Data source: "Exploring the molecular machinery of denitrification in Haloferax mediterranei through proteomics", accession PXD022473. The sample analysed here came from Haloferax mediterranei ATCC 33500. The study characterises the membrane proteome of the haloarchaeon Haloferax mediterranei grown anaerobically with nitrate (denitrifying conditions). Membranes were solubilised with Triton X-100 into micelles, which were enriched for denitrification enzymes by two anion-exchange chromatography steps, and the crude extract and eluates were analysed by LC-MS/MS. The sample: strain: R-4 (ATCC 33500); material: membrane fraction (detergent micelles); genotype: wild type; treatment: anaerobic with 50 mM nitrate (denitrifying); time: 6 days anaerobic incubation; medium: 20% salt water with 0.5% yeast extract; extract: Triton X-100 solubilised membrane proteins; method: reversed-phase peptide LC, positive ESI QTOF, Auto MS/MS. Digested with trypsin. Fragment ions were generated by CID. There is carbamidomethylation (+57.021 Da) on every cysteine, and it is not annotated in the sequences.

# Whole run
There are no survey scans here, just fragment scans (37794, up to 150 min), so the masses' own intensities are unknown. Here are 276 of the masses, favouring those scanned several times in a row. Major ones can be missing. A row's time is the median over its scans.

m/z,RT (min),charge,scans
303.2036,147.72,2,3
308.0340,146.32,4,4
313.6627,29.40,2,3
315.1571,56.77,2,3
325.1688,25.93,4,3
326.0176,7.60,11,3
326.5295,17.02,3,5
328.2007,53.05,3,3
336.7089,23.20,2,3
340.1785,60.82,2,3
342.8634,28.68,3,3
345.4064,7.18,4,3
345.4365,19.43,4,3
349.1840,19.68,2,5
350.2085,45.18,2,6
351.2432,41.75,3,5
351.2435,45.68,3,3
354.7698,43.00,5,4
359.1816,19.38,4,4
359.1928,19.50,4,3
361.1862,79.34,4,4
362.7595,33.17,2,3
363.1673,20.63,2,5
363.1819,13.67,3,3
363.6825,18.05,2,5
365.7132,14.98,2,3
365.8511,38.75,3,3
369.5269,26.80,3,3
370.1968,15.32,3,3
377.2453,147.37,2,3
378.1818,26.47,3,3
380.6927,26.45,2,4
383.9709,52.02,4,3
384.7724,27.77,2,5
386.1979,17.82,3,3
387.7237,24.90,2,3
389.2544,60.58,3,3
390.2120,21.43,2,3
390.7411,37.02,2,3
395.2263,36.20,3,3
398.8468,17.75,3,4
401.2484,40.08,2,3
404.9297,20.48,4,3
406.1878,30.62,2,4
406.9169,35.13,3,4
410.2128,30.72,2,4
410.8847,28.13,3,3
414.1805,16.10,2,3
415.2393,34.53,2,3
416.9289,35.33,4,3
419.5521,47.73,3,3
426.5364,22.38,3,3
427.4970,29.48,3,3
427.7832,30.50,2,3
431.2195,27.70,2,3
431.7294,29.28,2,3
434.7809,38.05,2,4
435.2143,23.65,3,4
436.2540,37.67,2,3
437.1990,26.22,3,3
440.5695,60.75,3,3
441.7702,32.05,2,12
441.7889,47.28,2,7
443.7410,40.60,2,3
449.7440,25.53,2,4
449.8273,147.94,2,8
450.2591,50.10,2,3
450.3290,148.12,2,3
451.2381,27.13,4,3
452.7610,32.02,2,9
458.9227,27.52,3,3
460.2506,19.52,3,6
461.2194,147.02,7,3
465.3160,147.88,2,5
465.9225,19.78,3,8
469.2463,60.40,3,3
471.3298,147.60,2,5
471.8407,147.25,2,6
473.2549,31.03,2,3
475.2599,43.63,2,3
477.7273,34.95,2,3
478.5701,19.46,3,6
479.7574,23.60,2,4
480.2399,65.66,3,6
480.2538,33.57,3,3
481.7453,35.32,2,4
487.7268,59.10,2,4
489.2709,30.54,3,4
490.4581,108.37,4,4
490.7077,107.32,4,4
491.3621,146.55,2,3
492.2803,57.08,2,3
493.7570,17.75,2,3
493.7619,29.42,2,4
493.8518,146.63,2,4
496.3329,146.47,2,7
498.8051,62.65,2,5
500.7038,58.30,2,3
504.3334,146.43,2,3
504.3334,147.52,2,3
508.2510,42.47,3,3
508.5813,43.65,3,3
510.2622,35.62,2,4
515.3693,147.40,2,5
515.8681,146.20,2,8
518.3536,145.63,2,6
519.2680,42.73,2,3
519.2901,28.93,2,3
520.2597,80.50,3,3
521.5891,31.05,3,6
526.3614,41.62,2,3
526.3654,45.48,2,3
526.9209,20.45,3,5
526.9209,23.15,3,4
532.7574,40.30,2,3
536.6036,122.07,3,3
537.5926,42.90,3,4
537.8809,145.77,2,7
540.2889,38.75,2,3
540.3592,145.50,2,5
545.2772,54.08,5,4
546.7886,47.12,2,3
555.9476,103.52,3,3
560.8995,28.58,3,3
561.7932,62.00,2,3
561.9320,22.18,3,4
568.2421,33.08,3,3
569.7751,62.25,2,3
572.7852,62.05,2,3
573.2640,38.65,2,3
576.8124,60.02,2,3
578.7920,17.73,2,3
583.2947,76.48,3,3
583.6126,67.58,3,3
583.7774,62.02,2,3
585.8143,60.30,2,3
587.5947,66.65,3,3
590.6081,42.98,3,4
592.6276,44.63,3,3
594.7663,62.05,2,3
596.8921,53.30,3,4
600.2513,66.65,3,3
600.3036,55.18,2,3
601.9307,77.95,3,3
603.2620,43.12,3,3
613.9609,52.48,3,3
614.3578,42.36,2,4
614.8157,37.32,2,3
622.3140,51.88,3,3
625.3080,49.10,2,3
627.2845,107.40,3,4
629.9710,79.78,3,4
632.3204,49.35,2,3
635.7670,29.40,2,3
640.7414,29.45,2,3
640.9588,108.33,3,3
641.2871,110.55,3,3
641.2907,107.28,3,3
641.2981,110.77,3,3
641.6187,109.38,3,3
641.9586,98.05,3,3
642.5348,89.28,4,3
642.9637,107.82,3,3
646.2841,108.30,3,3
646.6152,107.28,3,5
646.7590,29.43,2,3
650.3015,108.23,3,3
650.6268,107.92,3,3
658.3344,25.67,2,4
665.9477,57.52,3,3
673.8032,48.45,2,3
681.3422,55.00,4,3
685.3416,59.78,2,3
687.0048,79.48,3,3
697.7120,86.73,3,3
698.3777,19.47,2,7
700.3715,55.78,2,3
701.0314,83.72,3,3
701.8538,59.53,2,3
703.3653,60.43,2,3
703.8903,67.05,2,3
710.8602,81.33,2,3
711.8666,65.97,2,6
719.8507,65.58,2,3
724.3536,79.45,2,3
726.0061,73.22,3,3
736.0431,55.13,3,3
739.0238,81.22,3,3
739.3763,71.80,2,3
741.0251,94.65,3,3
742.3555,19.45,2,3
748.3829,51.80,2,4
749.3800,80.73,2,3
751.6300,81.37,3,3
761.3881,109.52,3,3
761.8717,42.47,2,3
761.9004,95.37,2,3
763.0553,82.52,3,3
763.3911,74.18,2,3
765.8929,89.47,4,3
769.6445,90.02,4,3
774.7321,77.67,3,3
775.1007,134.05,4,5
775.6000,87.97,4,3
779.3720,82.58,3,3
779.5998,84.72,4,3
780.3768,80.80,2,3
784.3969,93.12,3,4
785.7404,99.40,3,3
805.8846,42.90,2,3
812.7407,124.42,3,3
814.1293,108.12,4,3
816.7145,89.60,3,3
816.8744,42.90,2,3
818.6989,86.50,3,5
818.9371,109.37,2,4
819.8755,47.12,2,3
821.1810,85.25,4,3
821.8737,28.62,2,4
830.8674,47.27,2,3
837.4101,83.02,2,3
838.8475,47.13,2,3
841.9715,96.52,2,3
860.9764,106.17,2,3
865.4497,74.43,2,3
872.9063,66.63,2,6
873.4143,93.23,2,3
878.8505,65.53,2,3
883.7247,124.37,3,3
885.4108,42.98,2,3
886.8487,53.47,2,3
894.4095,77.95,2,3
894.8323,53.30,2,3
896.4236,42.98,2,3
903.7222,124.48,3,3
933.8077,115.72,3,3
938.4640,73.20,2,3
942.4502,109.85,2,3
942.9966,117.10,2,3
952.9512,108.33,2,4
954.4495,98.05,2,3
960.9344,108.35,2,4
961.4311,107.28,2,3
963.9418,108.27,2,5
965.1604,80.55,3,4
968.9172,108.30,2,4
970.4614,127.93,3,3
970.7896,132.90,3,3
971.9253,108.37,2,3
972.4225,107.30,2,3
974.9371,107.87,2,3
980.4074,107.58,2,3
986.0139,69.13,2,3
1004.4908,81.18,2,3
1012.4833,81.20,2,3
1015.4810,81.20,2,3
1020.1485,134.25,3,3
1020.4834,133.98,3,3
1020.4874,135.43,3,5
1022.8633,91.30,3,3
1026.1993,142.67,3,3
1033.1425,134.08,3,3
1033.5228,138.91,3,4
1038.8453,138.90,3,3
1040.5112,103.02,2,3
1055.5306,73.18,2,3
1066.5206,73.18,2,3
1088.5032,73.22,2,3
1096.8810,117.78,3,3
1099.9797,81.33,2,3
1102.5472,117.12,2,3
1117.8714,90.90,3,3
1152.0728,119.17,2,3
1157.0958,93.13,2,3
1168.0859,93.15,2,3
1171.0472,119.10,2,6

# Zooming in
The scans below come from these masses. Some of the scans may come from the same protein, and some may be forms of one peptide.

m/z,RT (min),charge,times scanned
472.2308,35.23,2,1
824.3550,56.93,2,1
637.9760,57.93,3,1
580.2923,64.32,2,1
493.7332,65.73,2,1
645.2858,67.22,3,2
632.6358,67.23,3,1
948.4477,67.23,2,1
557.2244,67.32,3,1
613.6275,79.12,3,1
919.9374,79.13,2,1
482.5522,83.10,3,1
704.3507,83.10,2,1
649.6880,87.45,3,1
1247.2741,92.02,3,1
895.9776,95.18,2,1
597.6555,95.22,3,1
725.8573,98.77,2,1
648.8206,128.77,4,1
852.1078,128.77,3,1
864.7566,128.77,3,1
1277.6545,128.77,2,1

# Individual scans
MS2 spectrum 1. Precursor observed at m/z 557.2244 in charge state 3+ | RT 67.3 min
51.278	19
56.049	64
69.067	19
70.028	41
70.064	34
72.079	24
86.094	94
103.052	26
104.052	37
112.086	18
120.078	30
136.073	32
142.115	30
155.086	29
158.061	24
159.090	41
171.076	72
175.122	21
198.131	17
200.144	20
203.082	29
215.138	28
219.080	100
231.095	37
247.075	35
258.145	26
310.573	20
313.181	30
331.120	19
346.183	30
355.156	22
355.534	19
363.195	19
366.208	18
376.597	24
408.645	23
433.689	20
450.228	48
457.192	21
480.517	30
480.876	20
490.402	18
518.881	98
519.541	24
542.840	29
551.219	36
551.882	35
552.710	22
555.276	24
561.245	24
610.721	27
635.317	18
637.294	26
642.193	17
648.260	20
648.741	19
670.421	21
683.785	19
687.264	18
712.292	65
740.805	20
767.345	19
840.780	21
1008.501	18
Peak labels: 175.122 (y_1 +R) | 363.195 (y_3 +TS) | 450.228 (y_4 +S) | 767.345 (y_7 +MAD) | 683.785 (y_12²⁺) | 712.292 (y_13²⁺ +G) | 518.881 (y_14³⁺ +M) | 247.075 (b_2 +DM) | 219.080 (a_2) | 551.219 (precursor-H2O³⁺) | 72.079 (V immonium) | 86.094 (L/I immonium) | 104.052 (M immonium) | 112.086 (R-NH3 immonium) | 136.073 (Y immonium)
Likeliest peptide: DMGYDVALMADSTSR with a calcium ion in place of two protons (+37.947 Da); the site is not settled
Certainty: long shot
Protein: A-type ATP synthase subunit A (atpA, I3R1D1), if the peptide is right

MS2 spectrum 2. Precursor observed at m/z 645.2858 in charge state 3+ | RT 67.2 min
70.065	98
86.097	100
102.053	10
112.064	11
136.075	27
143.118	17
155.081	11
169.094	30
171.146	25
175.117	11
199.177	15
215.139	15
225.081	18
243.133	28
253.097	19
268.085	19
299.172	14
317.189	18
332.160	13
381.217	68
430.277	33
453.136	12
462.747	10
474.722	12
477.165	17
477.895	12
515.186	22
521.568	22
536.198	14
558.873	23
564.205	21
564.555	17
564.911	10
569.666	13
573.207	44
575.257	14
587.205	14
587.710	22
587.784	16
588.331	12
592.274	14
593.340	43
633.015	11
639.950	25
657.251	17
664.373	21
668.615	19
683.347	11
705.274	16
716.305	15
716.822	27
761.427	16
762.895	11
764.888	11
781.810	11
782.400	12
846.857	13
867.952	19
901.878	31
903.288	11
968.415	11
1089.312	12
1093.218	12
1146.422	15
Peak labels: 175.117 (y_1 +R) | 317.189 (y_3 +AA) | 430.277 (y_4 +L) | 593.340 (y_5 +Y) | 664.373 (y_6 +A) | 761.427 (y_7 +P) | 381.217 (y_7²⁺) | 462.747 (y_8²⁺ +Y) | 716.305 (y_13²⁺) | 243.133 (b_2 +LE) | 901.878 (y_16-H2O²⁺) | 215.139 (a_2) | 155.081 (internal-PG) | 169.094 (internal-PA) | 332.160 (internal-YPA) | 70.065 (P immonium) | 86.097 (L/I immonium) | 102.053 (E immonium) | 136.075 (Y immonium)
Likeliest peptide: LEEMPGEEGYPAYLAAR, carrying a potassium ion in place of a proton (+37.956 Da) at an undetermined site
Certainty: very likely
Protein: A-type ATP synthase subunit A (atpA, I3R1D1)

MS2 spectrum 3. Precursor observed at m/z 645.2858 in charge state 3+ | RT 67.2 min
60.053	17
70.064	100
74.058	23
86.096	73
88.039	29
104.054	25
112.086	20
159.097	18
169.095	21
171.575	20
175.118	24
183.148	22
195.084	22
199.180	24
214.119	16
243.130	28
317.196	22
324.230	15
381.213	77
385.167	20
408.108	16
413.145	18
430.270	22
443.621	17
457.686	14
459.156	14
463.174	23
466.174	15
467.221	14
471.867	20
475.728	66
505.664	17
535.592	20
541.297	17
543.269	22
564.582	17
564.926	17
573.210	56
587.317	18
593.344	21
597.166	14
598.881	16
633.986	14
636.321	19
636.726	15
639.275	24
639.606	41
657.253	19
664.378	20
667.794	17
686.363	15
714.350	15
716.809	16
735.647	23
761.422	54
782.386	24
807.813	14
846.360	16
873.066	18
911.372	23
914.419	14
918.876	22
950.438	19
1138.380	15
The same precursor as scan 2 and at about the same time. Recurring here: scan 2's b_2, y_1, y_3, y_4, y_5, y_6, y_7 and y_7²⁺.
Peak labels: 175.118 (y_1 +R) | 317.196 (y_3 +AA) | 159.097 (y_3²⁺) | 430.270 (y_4 +L) | 593.344 (y_5 +Y) | 664.378 (y_6 +A) | 761.422 (y_7 +P) | 381.213 (y_7²⁺) | 639.275 (y_11²⁺) | 667.794 (y_12²⁺ +G) | 846.360 (y_15²⁺ +EMP) | 243.130 (b_2 +LE) | 639.606 (precursor-NH3³⁺) | 587.317 (internal-PAYLAA) | 70.064 (P immonium) | 86.096 (L/I immonium) | 104.054 (M immonium) | 112.086 (R-NH3 immonium)
Likeliest peptide: LEEMPGEEGYPAYLAAR with a potassium ion in place of a proton (+37.956 Da) (unlocalised)
Certainty: very likely
Protein: A-type ATP synthase subunit A (atpA, I3R1D1)

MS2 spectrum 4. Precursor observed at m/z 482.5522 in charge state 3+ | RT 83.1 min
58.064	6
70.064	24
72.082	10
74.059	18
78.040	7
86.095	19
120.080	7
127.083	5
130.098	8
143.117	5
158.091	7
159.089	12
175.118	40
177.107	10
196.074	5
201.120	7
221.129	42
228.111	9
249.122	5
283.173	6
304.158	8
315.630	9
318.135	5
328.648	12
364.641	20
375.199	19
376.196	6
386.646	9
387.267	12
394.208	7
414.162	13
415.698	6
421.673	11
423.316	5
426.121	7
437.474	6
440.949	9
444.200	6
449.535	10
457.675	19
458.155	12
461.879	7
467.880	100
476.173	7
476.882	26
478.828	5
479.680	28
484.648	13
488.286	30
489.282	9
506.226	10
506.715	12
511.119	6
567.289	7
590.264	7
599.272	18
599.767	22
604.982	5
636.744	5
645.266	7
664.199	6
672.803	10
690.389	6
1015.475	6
Peak labels: 175.118 (y_1 +R) | 304.158 (y_2 +E) | 375.199 (y_3 +A) | 488.286 (y_4 +L) | 414.162 (y_7²⁺ +D(ca)AD) | 506.226 (y_9²⁺ +AL) | 599.272 (y_10²⁺ +W) | 672.803 (y_11²⁺ +F) | 249.122 (b_2 +TF) | 158.091 (y_1-NH3) | 590.264 (y_10-H2O²⁺) | 74.059 (a_1) | 221.129 (a_2) | 476.882 (precursor-NH3³⁺) | 86.095 (L/I immonium) | 120.080 (F immonium) | 159.089 (W immonium)
Likeliest peptide: TFWALDADLAER with a calcium ion in place of two protons (+37.947 Da); the site is not settled
Certainty: very likely
Protein: A-type ATP synthase subunit A (atpA, I3R1D1)

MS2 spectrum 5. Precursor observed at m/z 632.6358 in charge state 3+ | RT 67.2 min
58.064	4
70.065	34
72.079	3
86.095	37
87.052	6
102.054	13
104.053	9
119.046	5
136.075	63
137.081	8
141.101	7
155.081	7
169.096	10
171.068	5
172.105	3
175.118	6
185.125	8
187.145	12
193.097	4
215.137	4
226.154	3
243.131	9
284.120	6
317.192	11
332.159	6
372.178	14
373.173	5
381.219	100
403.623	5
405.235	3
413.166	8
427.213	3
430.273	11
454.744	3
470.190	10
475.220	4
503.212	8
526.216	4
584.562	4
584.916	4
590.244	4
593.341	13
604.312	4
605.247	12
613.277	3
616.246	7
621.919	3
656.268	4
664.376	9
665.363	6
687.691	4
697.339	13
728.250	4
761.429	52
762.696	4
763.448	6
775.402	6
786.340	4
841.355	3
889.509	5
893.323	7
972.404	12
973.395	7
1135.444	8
Relative to scan 2, this peptide measures about 37.95 Da lighter. Recurring here: that scan's b_2, y_1, y_3, y_4, y_5, y_6, y_7 and y_7²⁺. Shifted by that mass, divided by the ion's charge: that scan's y_13²⁺ to 697.339.
Peak labels: 175.118 (y_1 +R) | 317.192 (y_3 +AA) | 430.273 (y_4 +L) | 593.341 (y_5 +Y) | 664.376 (y_6 +A) | 761.429 (y_7 +P) | 381.219 (y_7²⁺) | 697.339 (y_13²⁺) | 243.131 (b_2 +LE) | 372.178 (b_3 +E) | 503.212 (b_4 +M) | 786.340 (b_7 +PGE) | 972.404 (b_9 +EG) | 1135.444 (b_10 +Y) | 215.137 (a_2) | 475.220 (a_4) | 141.101 (internal-PA-CO) | 155.081 (internal-PG) | 169.096 (internal-PA) | 332.159 (internal-YPA) | 413.166 (internal-PGEE) | 470.190 (internal-PGEEG) | 70.065 (P immonium) | 86.095 (L/I immonium) | 102.054 (E immonium) | 104.053 (M immonium) | 136.075 (Y immonium)
Likeliest peptide: LEEMPGEEGYPAYLAAR
Certainty: near certain
Protein: A-type ATP synthase subunit A (atpA, I3R1D1)

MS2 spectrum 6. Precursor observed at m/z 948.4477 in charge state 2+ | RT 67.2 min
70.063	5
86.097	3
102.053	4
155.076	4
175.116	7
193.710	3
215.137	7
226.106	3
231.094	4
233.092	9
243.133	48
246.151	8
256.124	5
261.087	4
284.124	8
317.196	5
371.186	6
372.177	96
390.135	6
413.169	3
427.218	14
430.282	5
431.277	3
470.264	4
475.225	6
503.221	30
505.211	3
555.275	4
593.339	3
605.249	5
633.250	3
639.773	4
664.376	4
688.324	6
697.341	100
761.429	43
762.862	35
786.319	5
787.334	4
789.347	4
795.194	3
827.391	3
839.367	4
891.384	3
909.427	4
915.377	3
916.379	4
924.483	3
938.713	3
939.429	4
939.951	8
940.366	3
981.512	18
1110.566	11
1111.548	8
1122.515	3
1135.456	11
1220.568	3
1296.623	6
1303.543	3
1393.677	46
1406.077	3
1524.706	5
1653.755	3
The same neutral mass as scan 5, in a different charge state and at about the same time. Shared peaks include that scan's b_10, y_1, y_3, y_4, y_5, y_6, y_7 and y_13²⁺.
Peak labels: 175.116 (y_1 +R) | 246.151 (y_2 +A) | 317.196 (y_3 +A) | 430.282 (y_4 +L) | 593.339 (y_5 +Y) | 664.376 (y_6 +A) | 761.429 (y_7 +P) | 924.483 (y_8 +Y) | 981.512 (y_9 +G) | 1110.566 (y_10 +E) | 1296.623 (y_12 +GE) | 1393.677 (y_13 +P) | 697.341 (y_13²⁺) | 1524.706 (y_14 +M) | 762.862 (y_14²⁺) | 1653.755 (y_15 +E) | 827.391 (y_15²⁺) | 243.133 (b_2 +LE) | 372.177 (b_3 +E) | 503.221 (b_4 +M) | 786.319 (b_7 +PGE) | 915.377 (b_8 +E) | 1135.456 (b_10 +GY) | 1303.543 (b_12 +PA) | 688.324 (y_13-H2O²⁺) | 215.137 (a_2) | 475.225 (a_4) | 939.429 (precursor-H2O²⁺) | 939.951 (precursor-NH3²⁺) | 284.124 (internal-PGE) | 390.135 (internal-EEM) | 413.169 (internal-PGEE) | 633.250 (internal-PGEEGY) | 70.063 (P immonium) | 86.097 (L/I immonium) | 102.053 (E immonium) | 916.379 (b_8 iso1)
Likeliest peptide: LEEMPGEEGYPAYLAAR
Certainty: near certain
Protein: A-type ATP synthase subunit A (atpA, I3R1D1)

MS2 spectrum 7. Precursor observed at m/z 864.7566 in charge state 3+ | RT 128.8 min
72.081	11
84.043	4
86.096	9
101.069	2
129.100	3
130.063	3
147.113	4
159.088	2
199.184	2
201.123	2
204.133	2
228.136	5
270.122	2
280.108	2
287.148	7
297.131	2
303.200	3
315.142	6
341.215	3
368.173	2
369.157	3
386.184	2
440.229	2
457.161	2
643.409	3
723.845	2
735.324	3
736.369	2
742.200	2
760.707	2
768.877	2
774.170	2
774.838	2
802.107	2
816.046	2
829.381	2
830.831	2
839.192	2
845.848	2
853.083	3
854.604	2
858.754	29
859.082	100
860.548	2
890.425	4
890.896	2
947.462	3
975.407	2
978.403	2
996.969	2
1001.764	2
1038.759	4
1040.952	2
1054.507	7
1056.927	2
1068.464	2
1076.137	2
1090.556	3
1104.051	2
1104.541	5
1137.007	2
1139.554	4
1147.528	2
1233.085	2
Peak labels: 147.113 (y_1 +K) | 204.133 (y_2 +G) | 303.200 (y_3 +V) | 643.409 (y_6 +VQL) | 768.877 (y_13²⁺) | 890.896 (y_15²⁺ +DE) | 947.462 (y_16²⁺ +L) | 996.969 (y_17²⁺ +V) | 1054.507 (y_18²⁺ +D) | 1104.051 (y_19²⁺ +V) | 1139.554 (y_20²⁺ +A) | 315.142 (b_2 +QW) | 386.184 (b_3 +A) | 297.131 (b_2-H2O) | 368.173 (b_3-H2O) | 369.157 (b_3-NH3) | 101.069 (a_1) | 287.148 (a_2) | 858.754 (precursor-H2O³⁺) | 859.082 (precursor-NH3³⁺) | 341.215 (internal-IVQ) | 72.081 (V immonium) | 84.043 (E-H2O immonium) | 86.096 (L/I immonium)
Likeliest peptide: QWAVDVLDEENELQEIVQLVGK with a calcium ion in place of two protons (+37.947 Da); the site is not settled
Certainty: toss-up
Protein: A-type ATP synthase subunit A (atpA, I3R1D1), if the peptide is right

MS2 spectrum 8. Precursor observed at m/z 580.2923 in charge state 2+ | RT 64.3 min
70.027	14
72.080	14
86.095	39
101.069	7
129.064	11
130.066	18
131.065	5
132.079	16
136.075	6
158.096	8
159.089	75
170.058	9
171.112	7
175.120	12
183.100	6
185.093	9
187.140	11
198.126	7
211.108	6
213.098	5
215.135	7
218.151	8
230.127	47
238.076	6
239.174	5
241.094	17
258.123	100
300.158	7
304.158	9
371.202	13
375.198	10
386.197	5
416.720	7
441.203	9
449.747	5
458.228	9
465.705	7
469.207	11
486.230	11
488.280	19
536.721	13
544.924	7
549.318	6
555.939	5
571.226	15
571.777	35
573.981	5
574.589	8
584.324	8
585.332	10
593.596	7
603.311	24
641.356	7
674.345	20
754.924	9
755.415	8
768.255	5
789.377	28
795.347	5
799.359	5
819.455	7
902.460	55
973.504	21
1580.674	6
Compared with scan 4, the neutral mass is about 286.06 Da lighter. The peaks in common include that scan's y_1, y_2, y_3 and y_4.
Peak labels: 175.120 (y_1 +R) | 304.158 (y_2 +E) | 375.198 (y_3 +A) | 488.280 (y_4 +L) | 603.311 (y_5 +D) | 674.345 (y_6 +A) | 789.377 (y_7 +D) | 902.460 (y_8 +L) | 973.504 (y_9 +A) | 258.123 (b_2 +WA) | 371.202 (b_3 +L) | 486.230 (b_4 +D) | 159.089 (a_1) | 230.127 (a_2) | 571.777 (precursor-NH3²⁺) | 86.095 (L/I immonium)
Likeliest peptide: WALDADLAER
Certainty: near certain
Protein: A-type ATP synthase subunit A (atpA, I3R1D1)

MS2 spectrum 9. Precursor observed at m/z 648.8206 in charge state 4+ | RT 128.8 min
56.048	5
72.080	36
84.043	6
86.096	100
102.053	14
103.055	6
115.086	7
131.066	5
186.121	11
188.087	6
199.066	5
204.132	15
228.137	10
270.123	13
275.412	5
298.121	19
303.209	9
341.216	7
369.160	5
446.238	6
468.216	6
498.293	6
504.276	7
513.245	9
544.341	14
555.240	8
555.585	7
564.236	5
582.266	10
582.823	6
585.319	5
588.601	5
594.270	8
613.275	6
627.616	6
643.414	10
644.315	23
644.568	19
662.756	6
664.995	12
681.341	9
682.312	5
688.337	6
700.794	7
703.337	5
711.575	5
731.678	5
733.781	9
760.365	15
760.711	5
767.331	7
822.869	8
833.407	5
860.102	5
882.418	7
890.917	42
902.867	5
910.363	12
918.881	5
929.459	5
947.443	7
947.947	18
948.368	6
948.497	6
Peak labels: 204.132 (y_2 +GK) | 544.341 (y_5 +QLV) | 643.414 (y_6 +V) | 833.407 (y_14²⁺) | 890.917 (y_15²⁺ +D) | 947.443 (y_16²⁺ +L) | 186.121 (y_2-H2O) | 498.293 (y_9-H2O²⁺) | 760.365 (y_13-NH3²⁺) | 882.418 (y_15-NH3²⁺) | 298.121 (b_2-NH3) | 369.160 (b_3-NH3) | 468.216 (b_4-NH3) | 582.266 (b_5-H2O) | 681.341 (b_6-H2O) | 682.312 (b_6-NH3) | 644.315 (precursor-H2O⁴⁺) | 644.568 (precursor-NH3⁴⁺) | 341.216 (internal-IVQ) | 72.080 (V immonium) | 84.043 (E-H2O immonium) | 86.096 (L/I immonium) | 102.053 (E immonium)
Likeliest peptide: QWAVDVLDEENELQEIVQLVGK, carrying a calcium ion in place of two protons (+37.947 Da) at an undetermined site
Certainty: toss-up
Protein: A-type ATP synthase subunit A (atpA, I3R1D1), if the peptide is right

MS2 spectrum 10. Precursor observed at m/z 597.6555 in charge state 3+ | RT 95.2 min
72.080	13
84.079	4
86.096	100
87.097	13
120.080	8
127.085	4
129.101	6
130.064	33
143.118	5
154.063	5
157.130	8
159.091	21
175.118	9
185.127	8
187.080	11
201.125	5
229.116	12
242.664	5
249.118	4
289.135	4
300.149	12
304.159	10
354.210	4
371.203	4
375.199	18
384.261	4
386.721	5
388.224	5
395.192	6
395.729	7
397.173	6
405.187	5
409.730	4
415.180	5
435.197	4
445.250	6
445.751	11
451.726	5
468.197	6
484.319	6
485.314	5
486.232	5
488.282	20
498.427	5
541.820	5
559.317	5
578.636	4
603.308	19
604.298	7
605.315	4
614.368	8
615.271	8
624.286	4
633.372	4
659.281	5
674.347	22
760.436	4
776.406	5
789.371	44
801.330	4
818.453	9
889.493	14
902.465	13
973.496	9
Compared with scan 8, this peptide measures about 631.37 Da heavier. Recurring here: scan 8's y_2, y_3, y_4, y_5, y_6, y_7, y_8 and y_9. Shifted by that mass: that scan's b_2 to 889.493 (b_7 here).
Peak labels: 175.118 (y_1 +R) | 304.159 (y_2 +E) | 375.199 (y_3 +A) | 488.282 (y_4 +L) | 603.308 (y_5 +D) | 674.347 (y_6 +A) | 789.371 (y_7 +D) | 395.192 (y_7²⁺) | 902.465 (y_8 +L) | 451.726 (y_8²⁺) | 973.496 (y_9 +A) | 384.261 (b_3 +IVK(carb)) | 485.314 (b_4 +T) | 818.453 (b_6 +FW) | 409.730 (b_6²⁺) | 889.493 (b_7 +A) | 445.250 (b_7²⁺) | 614.368 (b_5-H2O) | 185.127 (internal-AL) | 201.125 (internal-LD-CO) | 229.116 (internal-LD) | 415.180 (internal-LDAD) | 486.232 (internal-WALD) | 72.080 (V immonium) | 86.096 (L/I immonium) | 120.080 (F immonium) | 159.091 (W immonium)
Likeliest peptide: IVK(carb)TFWALDADLAER
Certainty: toss-up
Could also be: (carb)-IVKTFWALDADLAER - long shot
Protein: A-type ATP synthase subunit A (atpA, I3R1D1)

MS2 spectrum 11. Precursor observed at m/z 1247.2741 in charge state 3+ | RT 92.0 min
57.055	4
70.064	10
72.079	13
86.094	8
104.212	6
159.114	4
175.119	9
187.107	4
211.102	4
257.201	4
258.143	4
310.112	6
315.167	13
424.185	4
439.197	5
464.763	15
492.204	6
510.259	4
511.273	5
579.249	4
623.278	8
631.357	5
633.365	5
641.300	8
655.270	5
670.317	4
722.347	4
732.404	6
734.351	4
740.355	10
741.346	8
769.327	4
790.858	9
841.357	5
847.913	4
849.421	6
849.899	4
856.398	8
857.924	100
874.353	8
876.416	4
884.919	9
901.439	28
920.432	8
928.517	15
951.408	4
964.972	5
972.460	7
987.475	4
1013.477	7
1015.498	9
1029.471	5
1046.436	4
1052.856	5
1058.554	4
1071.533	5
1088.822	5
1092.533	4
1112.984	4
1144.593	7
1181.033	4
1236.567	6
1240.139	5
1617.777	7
Peak labels: 175.119 (y_1 +R) | 631.357 (y_5) | 732.404 (y_6 +T) | 928.517 (y_8 +PV) | 464.763 (y_8²⁺) | 1144.593 (y_10 +SE) | 1617.777 (y_15) | 857.924 (y_16²⁺ +P) | 901.439 (y_17²⁺ +S) | 1071.533 (y_21²⁺) | 439.197 (b_4) | 641.300 (b_6 +TT) | 740.355 (b_7 +V) | 849.421 (y_16-NH3²⁺) | 623.278 (b_6-H2O) | 722.347 (b_7-H2O) | 159.114 (internal-SV-CO) | 187.107 (internal-SV) | 258.143 (internal-AVS) | 315.167 (internal-GAVS) | 424.185 (internal-PPGGD) | 70.064 (P immonium) | 72.079 (V immonium) | 86.094 (L/I immonium)
Likeliest peptide: AGYFTTVN(deam)GQEGSVSVIGAVSPPGGDFSEPVTQNTLR
Certainty: very likely
Could also be: AGYFTTVNGQ(deam)EGSVSVIGAVSPPGGDFSEPVTQNTLR - long shot
Protein: A-type ATP synthase subunit A (atpA, I3R1D1)

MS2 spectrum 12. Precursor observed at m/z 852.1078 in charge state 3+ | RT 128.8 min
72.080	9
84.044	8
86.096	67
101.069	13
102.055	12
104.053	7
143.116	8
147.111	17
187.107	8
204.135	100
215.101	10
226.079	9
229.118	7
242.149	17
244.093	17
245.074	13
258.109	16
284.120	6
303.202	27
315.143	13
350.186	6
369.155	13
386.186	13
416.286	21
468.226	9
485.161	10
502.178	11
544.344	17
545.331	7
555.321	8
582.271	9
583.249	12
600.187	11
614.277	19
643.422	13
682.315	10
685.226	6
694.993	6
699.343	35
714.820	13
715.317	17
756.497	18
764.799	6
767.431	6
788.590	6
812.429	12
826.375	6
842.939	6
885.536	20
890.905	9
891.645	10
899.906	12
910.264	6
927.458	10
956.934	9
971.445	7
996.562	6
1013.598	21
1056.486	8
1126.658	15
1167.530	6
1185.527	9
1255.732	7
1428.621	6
Peak labels: 147.111 (y_1 +K) | 204.135 (y_2 +G) | 303.202 (y_3 +V) | 416.286 (y_4 +L) | 544.344 (y_5 +Q) | 643.422 (y_6 +V) | 756.497 (y_7 +I) | 885.536 (y_8 +E) | 1013.598 (y_9 +Q) | 1255.732 (y_11 +EL) | 315.143 (b_2 +QW) | 386.186 (b_3 +A) | 699.343 (b_6 +VDV) | 812.429 (b_7 +L) | 927.458 (b_8 +D) | 1056.486 (b_9 +E) | 1185.527 (b_10 +E) | 1428.621 (b_12 +NE) | 187.107 (y_2-NH3) | 996.562 (y_9-NH3) | 555.321 (y_10-NH3²⁺) | 369.155 (b_3-NH3) | 468.226 (b_4-NH3) | 582.271 (b_5-H2O) | 583.249 (b_5-NH3) | 682.315 (b_6-NH3) | 1167.530 (b_10-H2O) | 101.069 (a_1) | 215.101 (internal-VD) | 229.118 (internal-LD) | 242.149 (internal-LQ) | 244.093 (internal-EN) | 245.074 (internal-DE) | 258.109 (internal-QE) | 502.178 (internal-EENE) | 72.080 (V immonium) | 84.044 (E-H2O immonium) | 86.096 (L/I immonium) | 102.055 (E immonium)
Likeliest peptide: QWAVDVLDEENELQEIVQLVGK
Certainty: near certain
Protein: A-type ATP synthase subunit A (atpA, I3R1D1)

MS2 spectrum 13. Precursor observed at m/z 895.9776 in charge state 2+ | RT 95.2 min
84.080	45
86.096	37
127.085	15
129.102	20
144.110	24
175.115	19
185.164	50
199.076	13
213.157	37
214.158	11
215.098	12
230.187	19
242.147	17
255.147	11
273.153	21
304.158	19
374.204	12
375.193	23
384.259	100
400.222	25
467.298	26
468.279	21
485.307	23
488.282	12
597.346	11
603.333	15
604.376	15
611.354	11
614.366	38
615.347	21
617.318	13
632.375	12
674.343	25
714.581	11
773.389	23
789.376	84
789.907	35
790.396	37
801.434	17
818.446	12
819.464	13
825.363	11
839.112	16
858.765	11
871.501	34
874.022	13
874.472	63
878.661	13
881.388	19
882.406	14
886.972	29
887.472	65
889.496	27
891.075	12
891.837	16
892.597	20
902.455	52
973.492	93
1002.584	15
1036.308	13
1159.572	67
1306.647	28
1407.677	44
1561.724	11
Against scan 8, this peptide measures about 631.37 Da heavier. Recurring here: that scan's y_2, y_3, y_4, y_6, y_7, y_8 and y_9. Shifted by that mass: scan 8's b_2 to 889.496 (b_7 here), b_3 to 1002.584 (b_8 here).
Peak labels: 304.158 (y_2 +ER) | 375.193 (y_3 +A) | 488.282 (y_4 +L) | 674.343 (y_6 +AD) | 789.376 (y_7 +D) | 902.455 (y_8 +L) | 973.492 (y_9 +A) | 1159.572 (y_10 +W) | 1306.647 (y_11 +F) | 1407.677 (y_12 +T) | 789.907 (y_13²⁺ +K(carb)) | 213.157 (b_2 +IV) | 384.259 (b_3 +K(carb)) | 485.307 (b_4 +T) | 632.375 (b_5 +F) | 818.446 (b_6 +W) | 889.496 (b_7 +A) | 1002.584 (b_8 +L) | 467.298 (b_4-H2O) | 468.279 (b_4-NH3) | 614.366 (b_5-H2O) | 615.347 (b_5-NH3) | 801.434 (b_6-NH3) | 185.164 (a_2) | 604.376 (a_5) | 886.972 (precursor-H2O²⁺) | 887.472 (precursor-NH3²⁺) | 273.153 (internal-K(carb)T) | 86.096 (L/I immonium) | 214.158 (b_2 iso1)
Likeliest peptide: IVK(carb)TFWALDADLAER
Certainty: very likely
Protein: A-type ATP synthase subunit A (atpA, I3R1D1)

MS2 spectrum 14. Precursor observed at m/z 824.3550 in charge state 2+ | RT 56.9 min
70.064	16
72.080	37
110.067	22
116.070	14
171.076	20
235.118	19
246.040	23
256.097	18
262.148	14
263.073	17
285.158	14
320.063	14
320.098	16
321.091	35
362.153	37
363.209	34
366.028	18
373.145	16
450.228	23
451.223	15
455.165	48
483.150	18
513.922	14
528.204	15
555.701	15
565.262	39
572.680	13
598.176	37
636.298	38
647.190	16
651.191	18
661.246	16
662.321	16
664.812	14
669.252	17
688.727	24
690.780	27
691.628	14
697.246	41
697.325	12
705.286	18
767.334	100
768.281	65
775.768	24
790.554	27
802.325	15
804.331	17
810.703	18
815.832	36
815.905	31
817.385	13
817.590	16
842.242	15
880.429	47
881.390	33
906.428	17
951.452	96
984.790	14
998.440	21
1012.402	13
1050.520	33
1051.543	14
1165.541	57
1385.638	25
Peak labels: 262.148 (y_2 +SR) | 450.228 (y_4 +ST) | 565.262 (y_5 +D) | 636.298 (y_6 +A) | 767.334 (y_7 +M) | 880.429 (y_8 +L) | 951.452 (y_9 +A) | 1050.520 (y_10 +V) | 1165.541 (y_11 +D) | 664.812 (y_12²⁺ +Y) | 1385.638 (y_13 +G) | 263.073 (b_2 +DM(ox)) | 483.150 (b_4 +GY) | 598.176 (b_5 +D) | 697.246 (b_6 +V) | 768.281 (b_7 +A) | 1012.402 (b_9 +LM) | 669.252 (a_6) | 815.832 (precursor-NH3²⁺) | 72.080 (V immonium)
Likeliest peptide: DM(ox)GYDVALMADSTSR
Certainty: near certain
Protein: A-type ATP synthase subunit A (atpA, I3R1D1)

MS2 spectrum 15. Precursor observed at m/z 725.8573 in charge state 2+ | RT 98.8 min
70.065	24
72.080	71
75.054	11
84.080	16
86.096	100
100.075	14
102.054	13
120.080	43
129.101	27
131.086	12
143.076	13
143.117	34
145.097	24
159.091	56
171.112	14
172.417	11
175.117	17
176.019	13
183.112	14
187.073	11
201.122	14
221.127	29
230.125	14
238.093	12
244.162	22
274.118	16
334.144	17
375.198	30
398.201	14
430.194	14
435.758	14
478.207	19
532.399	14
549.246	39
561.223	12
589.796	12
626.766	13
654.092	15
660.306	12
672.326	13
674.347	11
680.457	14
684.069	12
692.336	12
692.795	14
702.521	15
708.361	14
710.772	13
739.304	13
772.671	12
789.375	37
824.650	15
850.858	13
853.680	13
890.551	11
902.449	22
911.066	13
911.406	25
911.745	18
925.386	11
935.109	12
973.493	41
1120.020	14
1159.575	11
Relative to scan 13, the neutral mass is about 340.24 Da lighter. The peaks in common include scan 13's y_3, y_6, y_7, y_8, y_9 and y_10. Moved by the same mass: scan 13's b_6 to 478.207 (b_3 here), b_7 to 549.246 (b_4 here).
Peak labels: 175.117 (y_1 +R) | 375.198 (y_3 +AE) | 674.347 (y_6 +ADL) | 789.375 (y_7 +D) | 902.449 (y_8 +L) | 973.493 (y_9 +A) | 1159.575 (y_10 +W) | 478.207 (b_3 +(carb)-TFW) | 549.246 (b_4 +A) | 274.118 (b_2-H2O) | 86.096 (L/I immonium) | 102.054 (E immonium) | 120.080 (F immonium) | 159.091 (W immonium)
Likeliest peptide: (carb)-TFWALDADLAER
Certainty: very likely
Protein: A-type ATP synthase subunit A (atpA, I3R1D1)

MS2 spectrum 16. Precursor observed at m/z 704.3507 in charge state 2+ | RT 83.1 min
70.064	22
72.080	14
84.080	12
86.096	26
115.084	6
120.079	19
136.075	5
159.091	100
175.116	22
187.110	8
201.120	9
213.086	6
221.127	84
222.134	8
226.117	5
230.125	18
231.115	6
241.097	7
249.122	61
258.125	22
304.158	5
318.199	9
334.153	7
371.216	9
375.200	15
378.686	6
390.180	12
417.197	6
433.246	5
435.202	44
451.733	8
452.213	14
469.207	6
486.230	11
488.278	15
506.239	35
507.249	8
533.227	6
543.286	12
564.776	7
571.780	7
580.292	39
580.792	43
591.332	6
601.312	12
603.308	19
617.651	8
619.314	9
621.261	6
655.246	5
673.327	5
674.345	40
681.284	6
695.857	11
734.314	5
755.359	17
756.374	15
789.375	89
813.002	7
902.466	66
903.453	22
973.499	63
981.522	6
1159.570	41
Against scan 4, this peptide measures about 37.95 Da lighter. The peaks in common include that scan's b_2, y_1, y_2, y_3 and y_4. Moved by the same mass, divided by the ion's charge: scan 4's y_10²⁺ to 580.292.
Peak labels: 175.116 (y_1 +R) | 304.158 (y_2 +E) | 375.200 (y_3 +A) | 488.278 (y_4 +L) | 603.308 (y_5 +D) | 674.345 (y_6 +A) | 789.375 (y_7 +D) | 902.466 (y_8 +L) | 451.733 (y_8²⁺) | 973.499 (y_9 +A) | 1159.570 (y_10 +W) | 580.292 (y_10²⁺) | 249.122 (b_2 +TF) | 435.202 (b_3 +W) | 506.239 (b_4 +A) | 619.314 (b_5 +L) | 571.780 (y_10-NH3²⁺) | 231.115 (b_2-H2O) | 417.197 (b_3-H2O) | 601.312 (b_5-H2O) | 221.127 (a_2) | 591.332 (a_5) | 258.125 (internal-WA) | 334.153 (internal-FW) | 486.230 (internal-WALD) | 86.096 (L/I immonium) | 120.079 (F immonium) | 159.091 (W immonium) | 580.792 (y_10²⁺ iso1)
Likeliest peptide: TFWALDADLAER
Certainty: near certain
Protein: A-type ATP synthase subunit A (atpA, I3R1D1)

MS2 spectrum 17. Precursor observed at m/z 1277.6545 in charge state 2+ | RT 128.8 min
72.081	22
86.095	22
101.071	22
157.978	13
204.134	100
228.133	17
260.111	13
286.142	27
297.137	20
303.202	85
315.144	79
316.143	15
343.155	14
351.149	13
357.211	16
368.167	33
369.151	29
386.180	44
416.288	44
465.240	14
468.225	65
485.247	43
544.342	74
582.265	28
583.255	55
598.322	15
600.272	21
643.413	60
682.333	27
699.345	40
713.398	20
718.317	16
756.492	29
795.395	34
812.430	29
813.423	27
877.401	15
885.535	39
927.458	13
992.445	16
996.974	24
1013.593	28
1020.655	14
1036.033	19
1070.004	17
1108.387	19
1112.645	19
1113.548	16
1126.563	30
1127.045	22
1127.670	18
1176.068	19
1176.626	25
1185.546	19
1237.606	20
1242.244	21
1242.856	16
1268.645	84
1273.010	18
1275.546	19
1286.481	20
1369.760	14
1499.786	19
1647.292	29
Same neutral mass as scan 12, in a different charge state and at about the same time. Shared peaks include that scan's y_2, y_3, y_4, y_5, y_6, y_7, y_8 and y_9.
Peak labels: 204.134 (y_2 +GK) | 303.202 (y_3 +V) | 416.288 (y_4 +L) | 544.342 (y_5 +Q) | 643.413 (y_6 +V) | 756.492 (y_7 +I) | 885.535 (y_8 +E) | 1013.593 (y_9 +Q) | 1369.760 (y_12 +NEL) | 315.144 (b_2 +QW) | 386.180 (b_3 +A) | 485.247 (b_4 +V) | 600.272 (b_5 +D) | 699.345 (b_6 +V) | 812.430 (b_7 +L) | 927.458 (b_8 +D) | 1185.546 (b_10 +EE) | 297.137 (b_2-H2O) | 368.167 (b_3-H2O) | 369.151 (b_3-NH3) | 468.225 (b_4-NH3) | 582.265 (b_5-H2O) | 583.255 (b_5-NH3) | 795.395 (b_7-NH3) | 101.071 (a_1) | 1268.645 (precursor-H2O²⁺) | 228.133 (internal-VQ) | 72.081 (V immonium) | 86.095 (L/I immonium)
Likeliest peptide: QWAVDVLDEENELQEIVQLVGK
Certainty: near certain
Protein: A-type ATP synthase subunit A (atpA, I3R1D1)

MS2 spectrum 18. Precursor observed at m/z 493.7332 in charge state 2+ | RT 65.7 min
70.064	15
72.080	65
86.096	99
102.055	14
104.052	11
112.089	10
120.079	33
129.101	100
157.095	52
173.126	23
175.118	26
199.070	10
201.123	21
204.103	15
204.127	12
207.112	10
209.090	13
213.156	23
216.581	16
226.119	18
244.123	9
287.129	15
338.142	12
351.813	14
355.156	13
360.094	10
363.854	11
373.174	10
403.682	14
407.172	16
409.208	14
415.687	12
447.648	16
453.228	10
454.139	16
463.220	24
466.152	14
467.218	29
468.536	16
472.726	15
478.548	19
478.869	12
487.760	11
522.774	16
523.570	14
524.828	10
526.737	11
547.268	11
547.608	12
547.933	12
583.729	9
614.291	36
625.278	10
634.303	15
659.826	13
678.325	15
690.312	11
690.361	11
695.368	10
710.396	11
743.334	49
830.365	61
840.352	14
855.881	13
Peak labels: 175.118 (y_1 +R) | 467.218 (y_3 +YE) | 614.291 (y_4 +F) | 743.334 (y_5 +E) | 830.365 (y_6 +S) | 415.687 (y_6²⁺) | 157.095 (b_1 +(carb)-L) | 373.174 (b_3 +SE) | 407.172 (y_6-NH3²⁺) | 226.119 (b_2-H2O) | 355.156 (b_3-H2O) | 129.101 (a_1) | 86.096 (L/I immonium) | 102.055 (E immonium) | 120.079 (F immonium)
Likeliest peptide: (carb)-LSEFYER
Certainty: very likely
Protein: A-type ATP synthase subunit A (atpA, I3R1D1)

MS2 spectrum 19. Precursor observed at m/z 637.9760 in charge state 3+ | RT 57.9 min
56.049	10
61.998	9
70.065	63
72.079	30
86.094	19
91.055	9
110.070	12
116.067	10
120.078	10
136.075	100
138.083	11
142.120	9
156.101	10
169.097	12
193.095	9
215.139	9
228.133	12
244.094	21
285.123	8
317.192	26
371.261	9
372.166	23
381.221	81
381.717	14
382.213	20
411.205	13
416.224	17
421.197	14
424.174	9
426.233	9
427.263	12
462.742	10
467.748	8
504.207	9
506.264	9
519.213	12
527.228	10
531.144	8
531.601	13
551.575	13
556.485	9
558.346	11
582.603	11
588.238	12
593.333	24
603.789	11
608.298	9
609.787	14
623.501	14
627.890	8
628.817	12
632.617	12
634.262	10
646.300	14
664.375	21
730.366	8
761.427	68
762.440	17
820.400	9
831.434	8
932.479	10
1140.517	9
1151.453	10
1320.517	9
Relative to scan 5, this peptide measures about 16.02 Da heavier. The peaks in common include scan 5's y_3, y_5, y_6, y_7 and y_7²⁺. Moved by the same mass: that scan's b_10 to 1151.453.
Peak labels: 317.192 (y_3 +AAR) | 593.333 (y_5 +YL) | 664.375 (y_6 +A) | 761.427 (y_7 +P) | 381.221 (y_7²⁺) | 462.742 (y_8²⁺ +Y) | 519.213 (b_4) | 1151.453 (b_10) | 215.139 (a_2) | 169.097 (internal-PA) | 70.065 (P immonium) | 86.094 (L/I immonium) | 136.075 (Y immonium)
Likeliest peptide: LEEM(ox)PGEEGYPAYLAAR
Certainty: very likely
Protein: A-type ATP synthase subunit A (atpA, I3R1D1)

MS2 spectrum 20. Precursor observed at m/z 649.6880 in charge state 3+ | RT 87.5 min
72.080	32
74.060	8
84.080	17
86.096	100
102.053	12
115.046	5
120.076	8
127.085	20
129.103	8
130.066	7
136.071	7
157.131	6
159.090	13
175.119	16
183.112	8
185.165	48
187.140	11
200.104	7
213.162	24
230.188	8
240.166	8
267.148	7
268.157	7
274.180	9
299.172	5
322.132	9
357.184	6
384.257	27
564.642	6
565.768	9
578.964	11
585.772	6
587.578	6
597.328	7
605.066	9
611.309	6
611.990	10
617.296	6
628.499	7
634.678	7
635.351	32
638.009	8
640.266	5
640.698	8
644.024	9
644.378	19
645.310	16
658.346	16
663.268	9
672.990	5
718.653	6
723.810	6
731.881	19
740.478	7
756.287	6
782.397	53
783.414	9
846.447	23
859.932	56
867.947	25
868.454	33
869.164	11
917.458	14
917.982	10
Peak labels: 175.119 (y_1 +R) | 644.378 (y_5) | 658.346 (y_11²⁺) | 731.881 (y_12²⁺ +F) | 782.397 (y_13²⁺ +T) | 867.947 (y_14²⁺ +K(carb)) | 578.964 (y_14³⁺) | 611.990 (y_15³⁺ +V) | 213.162 (b_2 +IV) | 384.257 (b_3 +K(carb)) | 185.165 (a_2) | 357.184 (internal-AER) | 72.080 (V immonium) | 74.060 (T immonium) | 86.096 (L/I immonium) | 159.090 (W immonium) | 868.454 (y_14²⁺ iso1)
Likeliest peptide: IVK(carb)TFWALDADLAERR
Certainty: toss-up
Protein: A-type ATP synthase subunit A (atpA, I3R1D1), if the peptide is right

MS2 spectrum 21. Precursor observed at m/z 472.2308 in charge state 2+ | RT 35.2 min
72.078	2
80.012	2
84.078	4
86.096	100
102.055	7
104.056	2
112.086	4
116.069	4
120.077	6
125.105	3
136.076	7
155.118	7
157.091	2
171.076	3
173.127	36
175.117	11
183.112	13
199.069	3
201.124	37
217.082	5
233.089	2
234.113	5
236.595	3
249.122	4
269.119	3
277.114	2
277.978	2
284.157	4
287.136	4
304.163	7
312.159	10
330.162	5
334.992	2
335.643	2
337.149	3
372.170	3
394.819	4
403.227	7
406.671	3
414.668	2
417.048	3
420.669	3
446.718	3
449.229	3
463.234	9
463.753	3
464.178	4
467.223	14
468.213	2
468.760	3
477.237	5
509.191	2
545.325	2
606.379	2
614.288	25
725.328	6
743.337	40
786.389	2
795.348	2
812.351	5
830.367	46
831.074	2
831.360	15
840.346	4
Against scan 18, the neutral mass is about 43.00 Da lighter. The peaks in common include that scan's y_1, y_3, y_4, y_5 and y_6. Shifted by that mass: scan 18's b_3 to 330.162.
Peak labels: 175.117 (y_1 +R) | 304.163 (y_2 +E) | 467.223 (y_3 +Y) | 614.288 (y_4 +F) | 743.337 (y_5 +E) | 372.170 (y_5²⁺) | 830.367 (y_6 +S) | 201.124 (b_2 +LS) | 330.162 (b_3 +E) | 477.237 (b_4 +F) | 287.136 (y_2-NH3) | 725.328 (y_5-H2O) | 812.351 (y_6-H2O) | 183.112 (b_2-H2O) | 312.159 (b_3-H2O) | 173.127 (a_2) | 199.069 (internal-SE-H2O) | 217.082 (internal-SE) | 86.096 (L/I immonium) | 102.055 (E immonium) | 112.086 (R-NH3 immonium) | 136.076 (Y immonium)
Likeliest peptide: LSEFYER
Certainty: near certain
Protein: A-type ATP synthase subunit A (atpA, I3R1D1)

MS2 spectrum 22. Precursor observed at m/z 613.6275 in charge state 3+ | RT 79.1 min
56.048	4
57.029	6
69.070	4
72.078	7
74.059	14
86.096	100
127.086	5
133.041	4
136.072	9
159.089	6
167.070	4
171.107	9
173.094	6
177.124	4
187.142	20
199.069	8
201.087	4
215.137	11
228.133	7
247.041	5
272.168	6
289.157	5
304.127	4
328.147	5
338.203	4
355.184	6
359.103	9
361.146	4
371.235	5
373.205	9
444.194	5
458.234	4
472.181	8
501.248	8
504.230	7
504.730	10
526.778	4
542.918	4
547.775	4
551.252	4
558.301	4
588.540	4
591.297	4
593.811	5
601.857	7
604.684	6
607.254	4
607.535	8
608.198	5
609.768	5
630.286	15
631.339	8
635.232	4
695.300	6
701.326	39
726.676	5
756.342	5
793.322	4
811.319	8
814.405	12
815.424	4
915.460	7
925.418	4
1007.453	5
Peak labels: 501.248 (y_3 +YYR) | 630.286 (y_4 +E) | 701.326 (y_5 +A) | 814.405 (y_6 +I) | 915.460 (y_7 +T) | 458.234 (y_7²⁺) | 593.811 (y_10²⁺ +TGI) | 199.069 (b_2-H2O) | 359.103 (b_3-H2O) | 472.181 (b_4-H2O) | 793.322 (b_7-H2O) | 1007.453 (b_9-H2O) | 173.094 (internal-AE-CO) | 201.087 (internal-AE) | 74.059 (T immonium) | 86.096 (L/I immonium)
Likeliest peptide: ESCIYTGITIAEYYR
Certainty: near certain
Protein: A-type ATP synthase subunit A (atpA, I3R1D1)

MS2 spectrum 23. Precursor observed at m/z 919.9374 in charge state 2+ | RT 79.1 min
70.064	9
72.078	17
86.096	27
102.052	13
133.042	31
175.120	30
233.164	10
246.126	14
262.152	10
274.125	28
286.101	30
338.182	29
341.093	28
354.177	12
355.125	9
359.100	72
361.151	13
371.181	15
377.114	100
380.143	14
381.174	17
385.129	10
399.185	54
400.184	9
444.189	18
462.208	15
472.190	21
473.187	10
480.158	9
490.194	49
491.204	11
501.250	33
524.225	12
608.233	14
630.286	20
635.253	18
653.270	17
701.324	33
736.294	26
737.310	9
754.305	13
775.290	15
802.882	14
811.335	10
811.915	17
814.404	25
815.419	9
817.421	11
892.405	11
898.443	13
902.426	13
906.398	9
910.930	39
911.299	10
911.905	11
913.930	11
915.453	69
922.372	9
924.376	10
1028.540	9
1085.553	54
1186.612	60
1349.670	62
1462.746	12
The same neutral mass as scan 22, in a different charge state and at about the same time. Recurring here: scan 22's y_3, y_4, y_5, y_6 and y_7.
Peak labels: 175.120 (y_1 +R) | 338.182 (y_2 +Y) | 501.250 (y_3 +Y) | 630.286 (y_4 +E) | 701.324 (y_5 +A) | 814.404 (y_6 +I) | 915.453 (y_7 +T) | 1028.540 (y_8 +I) | 1085.553 (y_9 +G) | 1186.612 (y_10 +T) | 1349.670 (y_11 +Y) | 1462.746 (y_12 +I) | 377.114 (b_3 +ESC) | 490.194 (b_4 +I) | 653.270 (b_5 +Y) | 754.305 (b_6 +T) | 811.335 (b_7 +G) | 898.443 (y_7-NH3) | 802.882 (y_13-H2O²⁺) | 359.100 (b_3-H2O) | 472.190 (b_4-H2O) | 635.253 (b_5-H2O) | 736.294 (b_6-H2O) | 906.398 (b_8-H2O) | 910.930 (precursor-H2O²⁺) | 361.151 (internal-SCI) | 86.096 (L/I immonium) | 133.042 (C(cam) immonium)
Likeliest peptide: ESCIYTGITIAEYYR
Certainty: near certain
Protein: A-type ATP synthase subunit A (atpA, I3R1D1)

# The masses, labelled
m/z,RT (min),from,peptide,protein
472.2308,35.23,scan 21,LSEFYER,atpA
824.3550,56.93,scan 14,DM(ox)GYDVALMADSTSR,atpA
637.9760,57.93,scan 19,LEEM(ox)PGEEGYPAYLAAR,atpA
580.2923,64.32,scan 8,WALDADLAER,atpA
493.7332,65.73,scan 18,(carb)-LSEFYER,atpA
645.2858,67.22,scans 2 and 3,LEEMPGEEGYPAYLAAR + a potassium ion in place of a proton (+37.956 Da) (site open),atpA
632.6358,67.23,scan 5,LEEMPGEEGYPAYLAAR,atpA
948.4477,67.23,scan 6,LEEMPGEEGYPAYLAAR,atpA
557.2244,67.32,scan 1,DMGYDVALMADSTSR + a calcium ion in place of two protons (+37.947 Da) (site open) (only a guess),"atpA, if the peptide is right"
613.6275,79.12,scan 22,ESCIYTGITIAEYYR,atpA
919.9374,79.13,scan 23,ESCIYTGITIAEYYR,atpA
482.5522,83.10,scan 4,TFWALDADLAER + a calcium ion in place of two protons (+37.947 Da) (site open),atpA
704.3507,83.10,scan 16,TFWALDADLAER,atpA
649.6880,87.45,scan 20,IVK(carb)TFWALDADLAERR (only a guess),"atpA, if the peptide is right"
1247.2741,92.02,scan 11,AGYFTTVN(deam)GQEGSVSVIGAVSPPGGDFSEPVTQNTLR,atpA
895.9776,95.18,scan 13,IVK(carb)TFWALDADLAER,atpA
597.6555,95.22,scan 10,IVK(carb)TFWALDADLAER (site uncertain),atpA
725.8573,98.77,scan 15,(carb)-TFWALDADLAER,atpA
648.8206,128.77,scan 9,QWAVDVLDEENELQEIVQLVGK + a calcium ion in place of two protons (+37.947 Da) (site open) (only a guess),"atpA, if the peptide is right"
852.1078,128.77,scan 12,QWAVDVLDEENELQEIVQLVGK,atpA
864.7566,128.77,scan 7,QWAVDVLDEENELQEIVQLVGK with a calcium ion in place of two protons (+37.947 Da) (unlocalised) (only a guess),"atpA, if the peptide is right"
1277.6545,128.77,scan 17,QWAVDVLDEENELQEIVQLVGK,atpA

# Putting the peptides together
- Scans 2, 3, 4, 5, 6, 8, 10, 11, 12, 13, 14, 15, 16, 17, 18, 19, 21, 22 and 23: 9 peptides of A-type ATP synthase subunit A (atpA, I3R1D1). These scans cover residues 310-339, 351-426 and 462-483 of its 586 residues. Scans 1, 7, 9 and 20 may belong here too.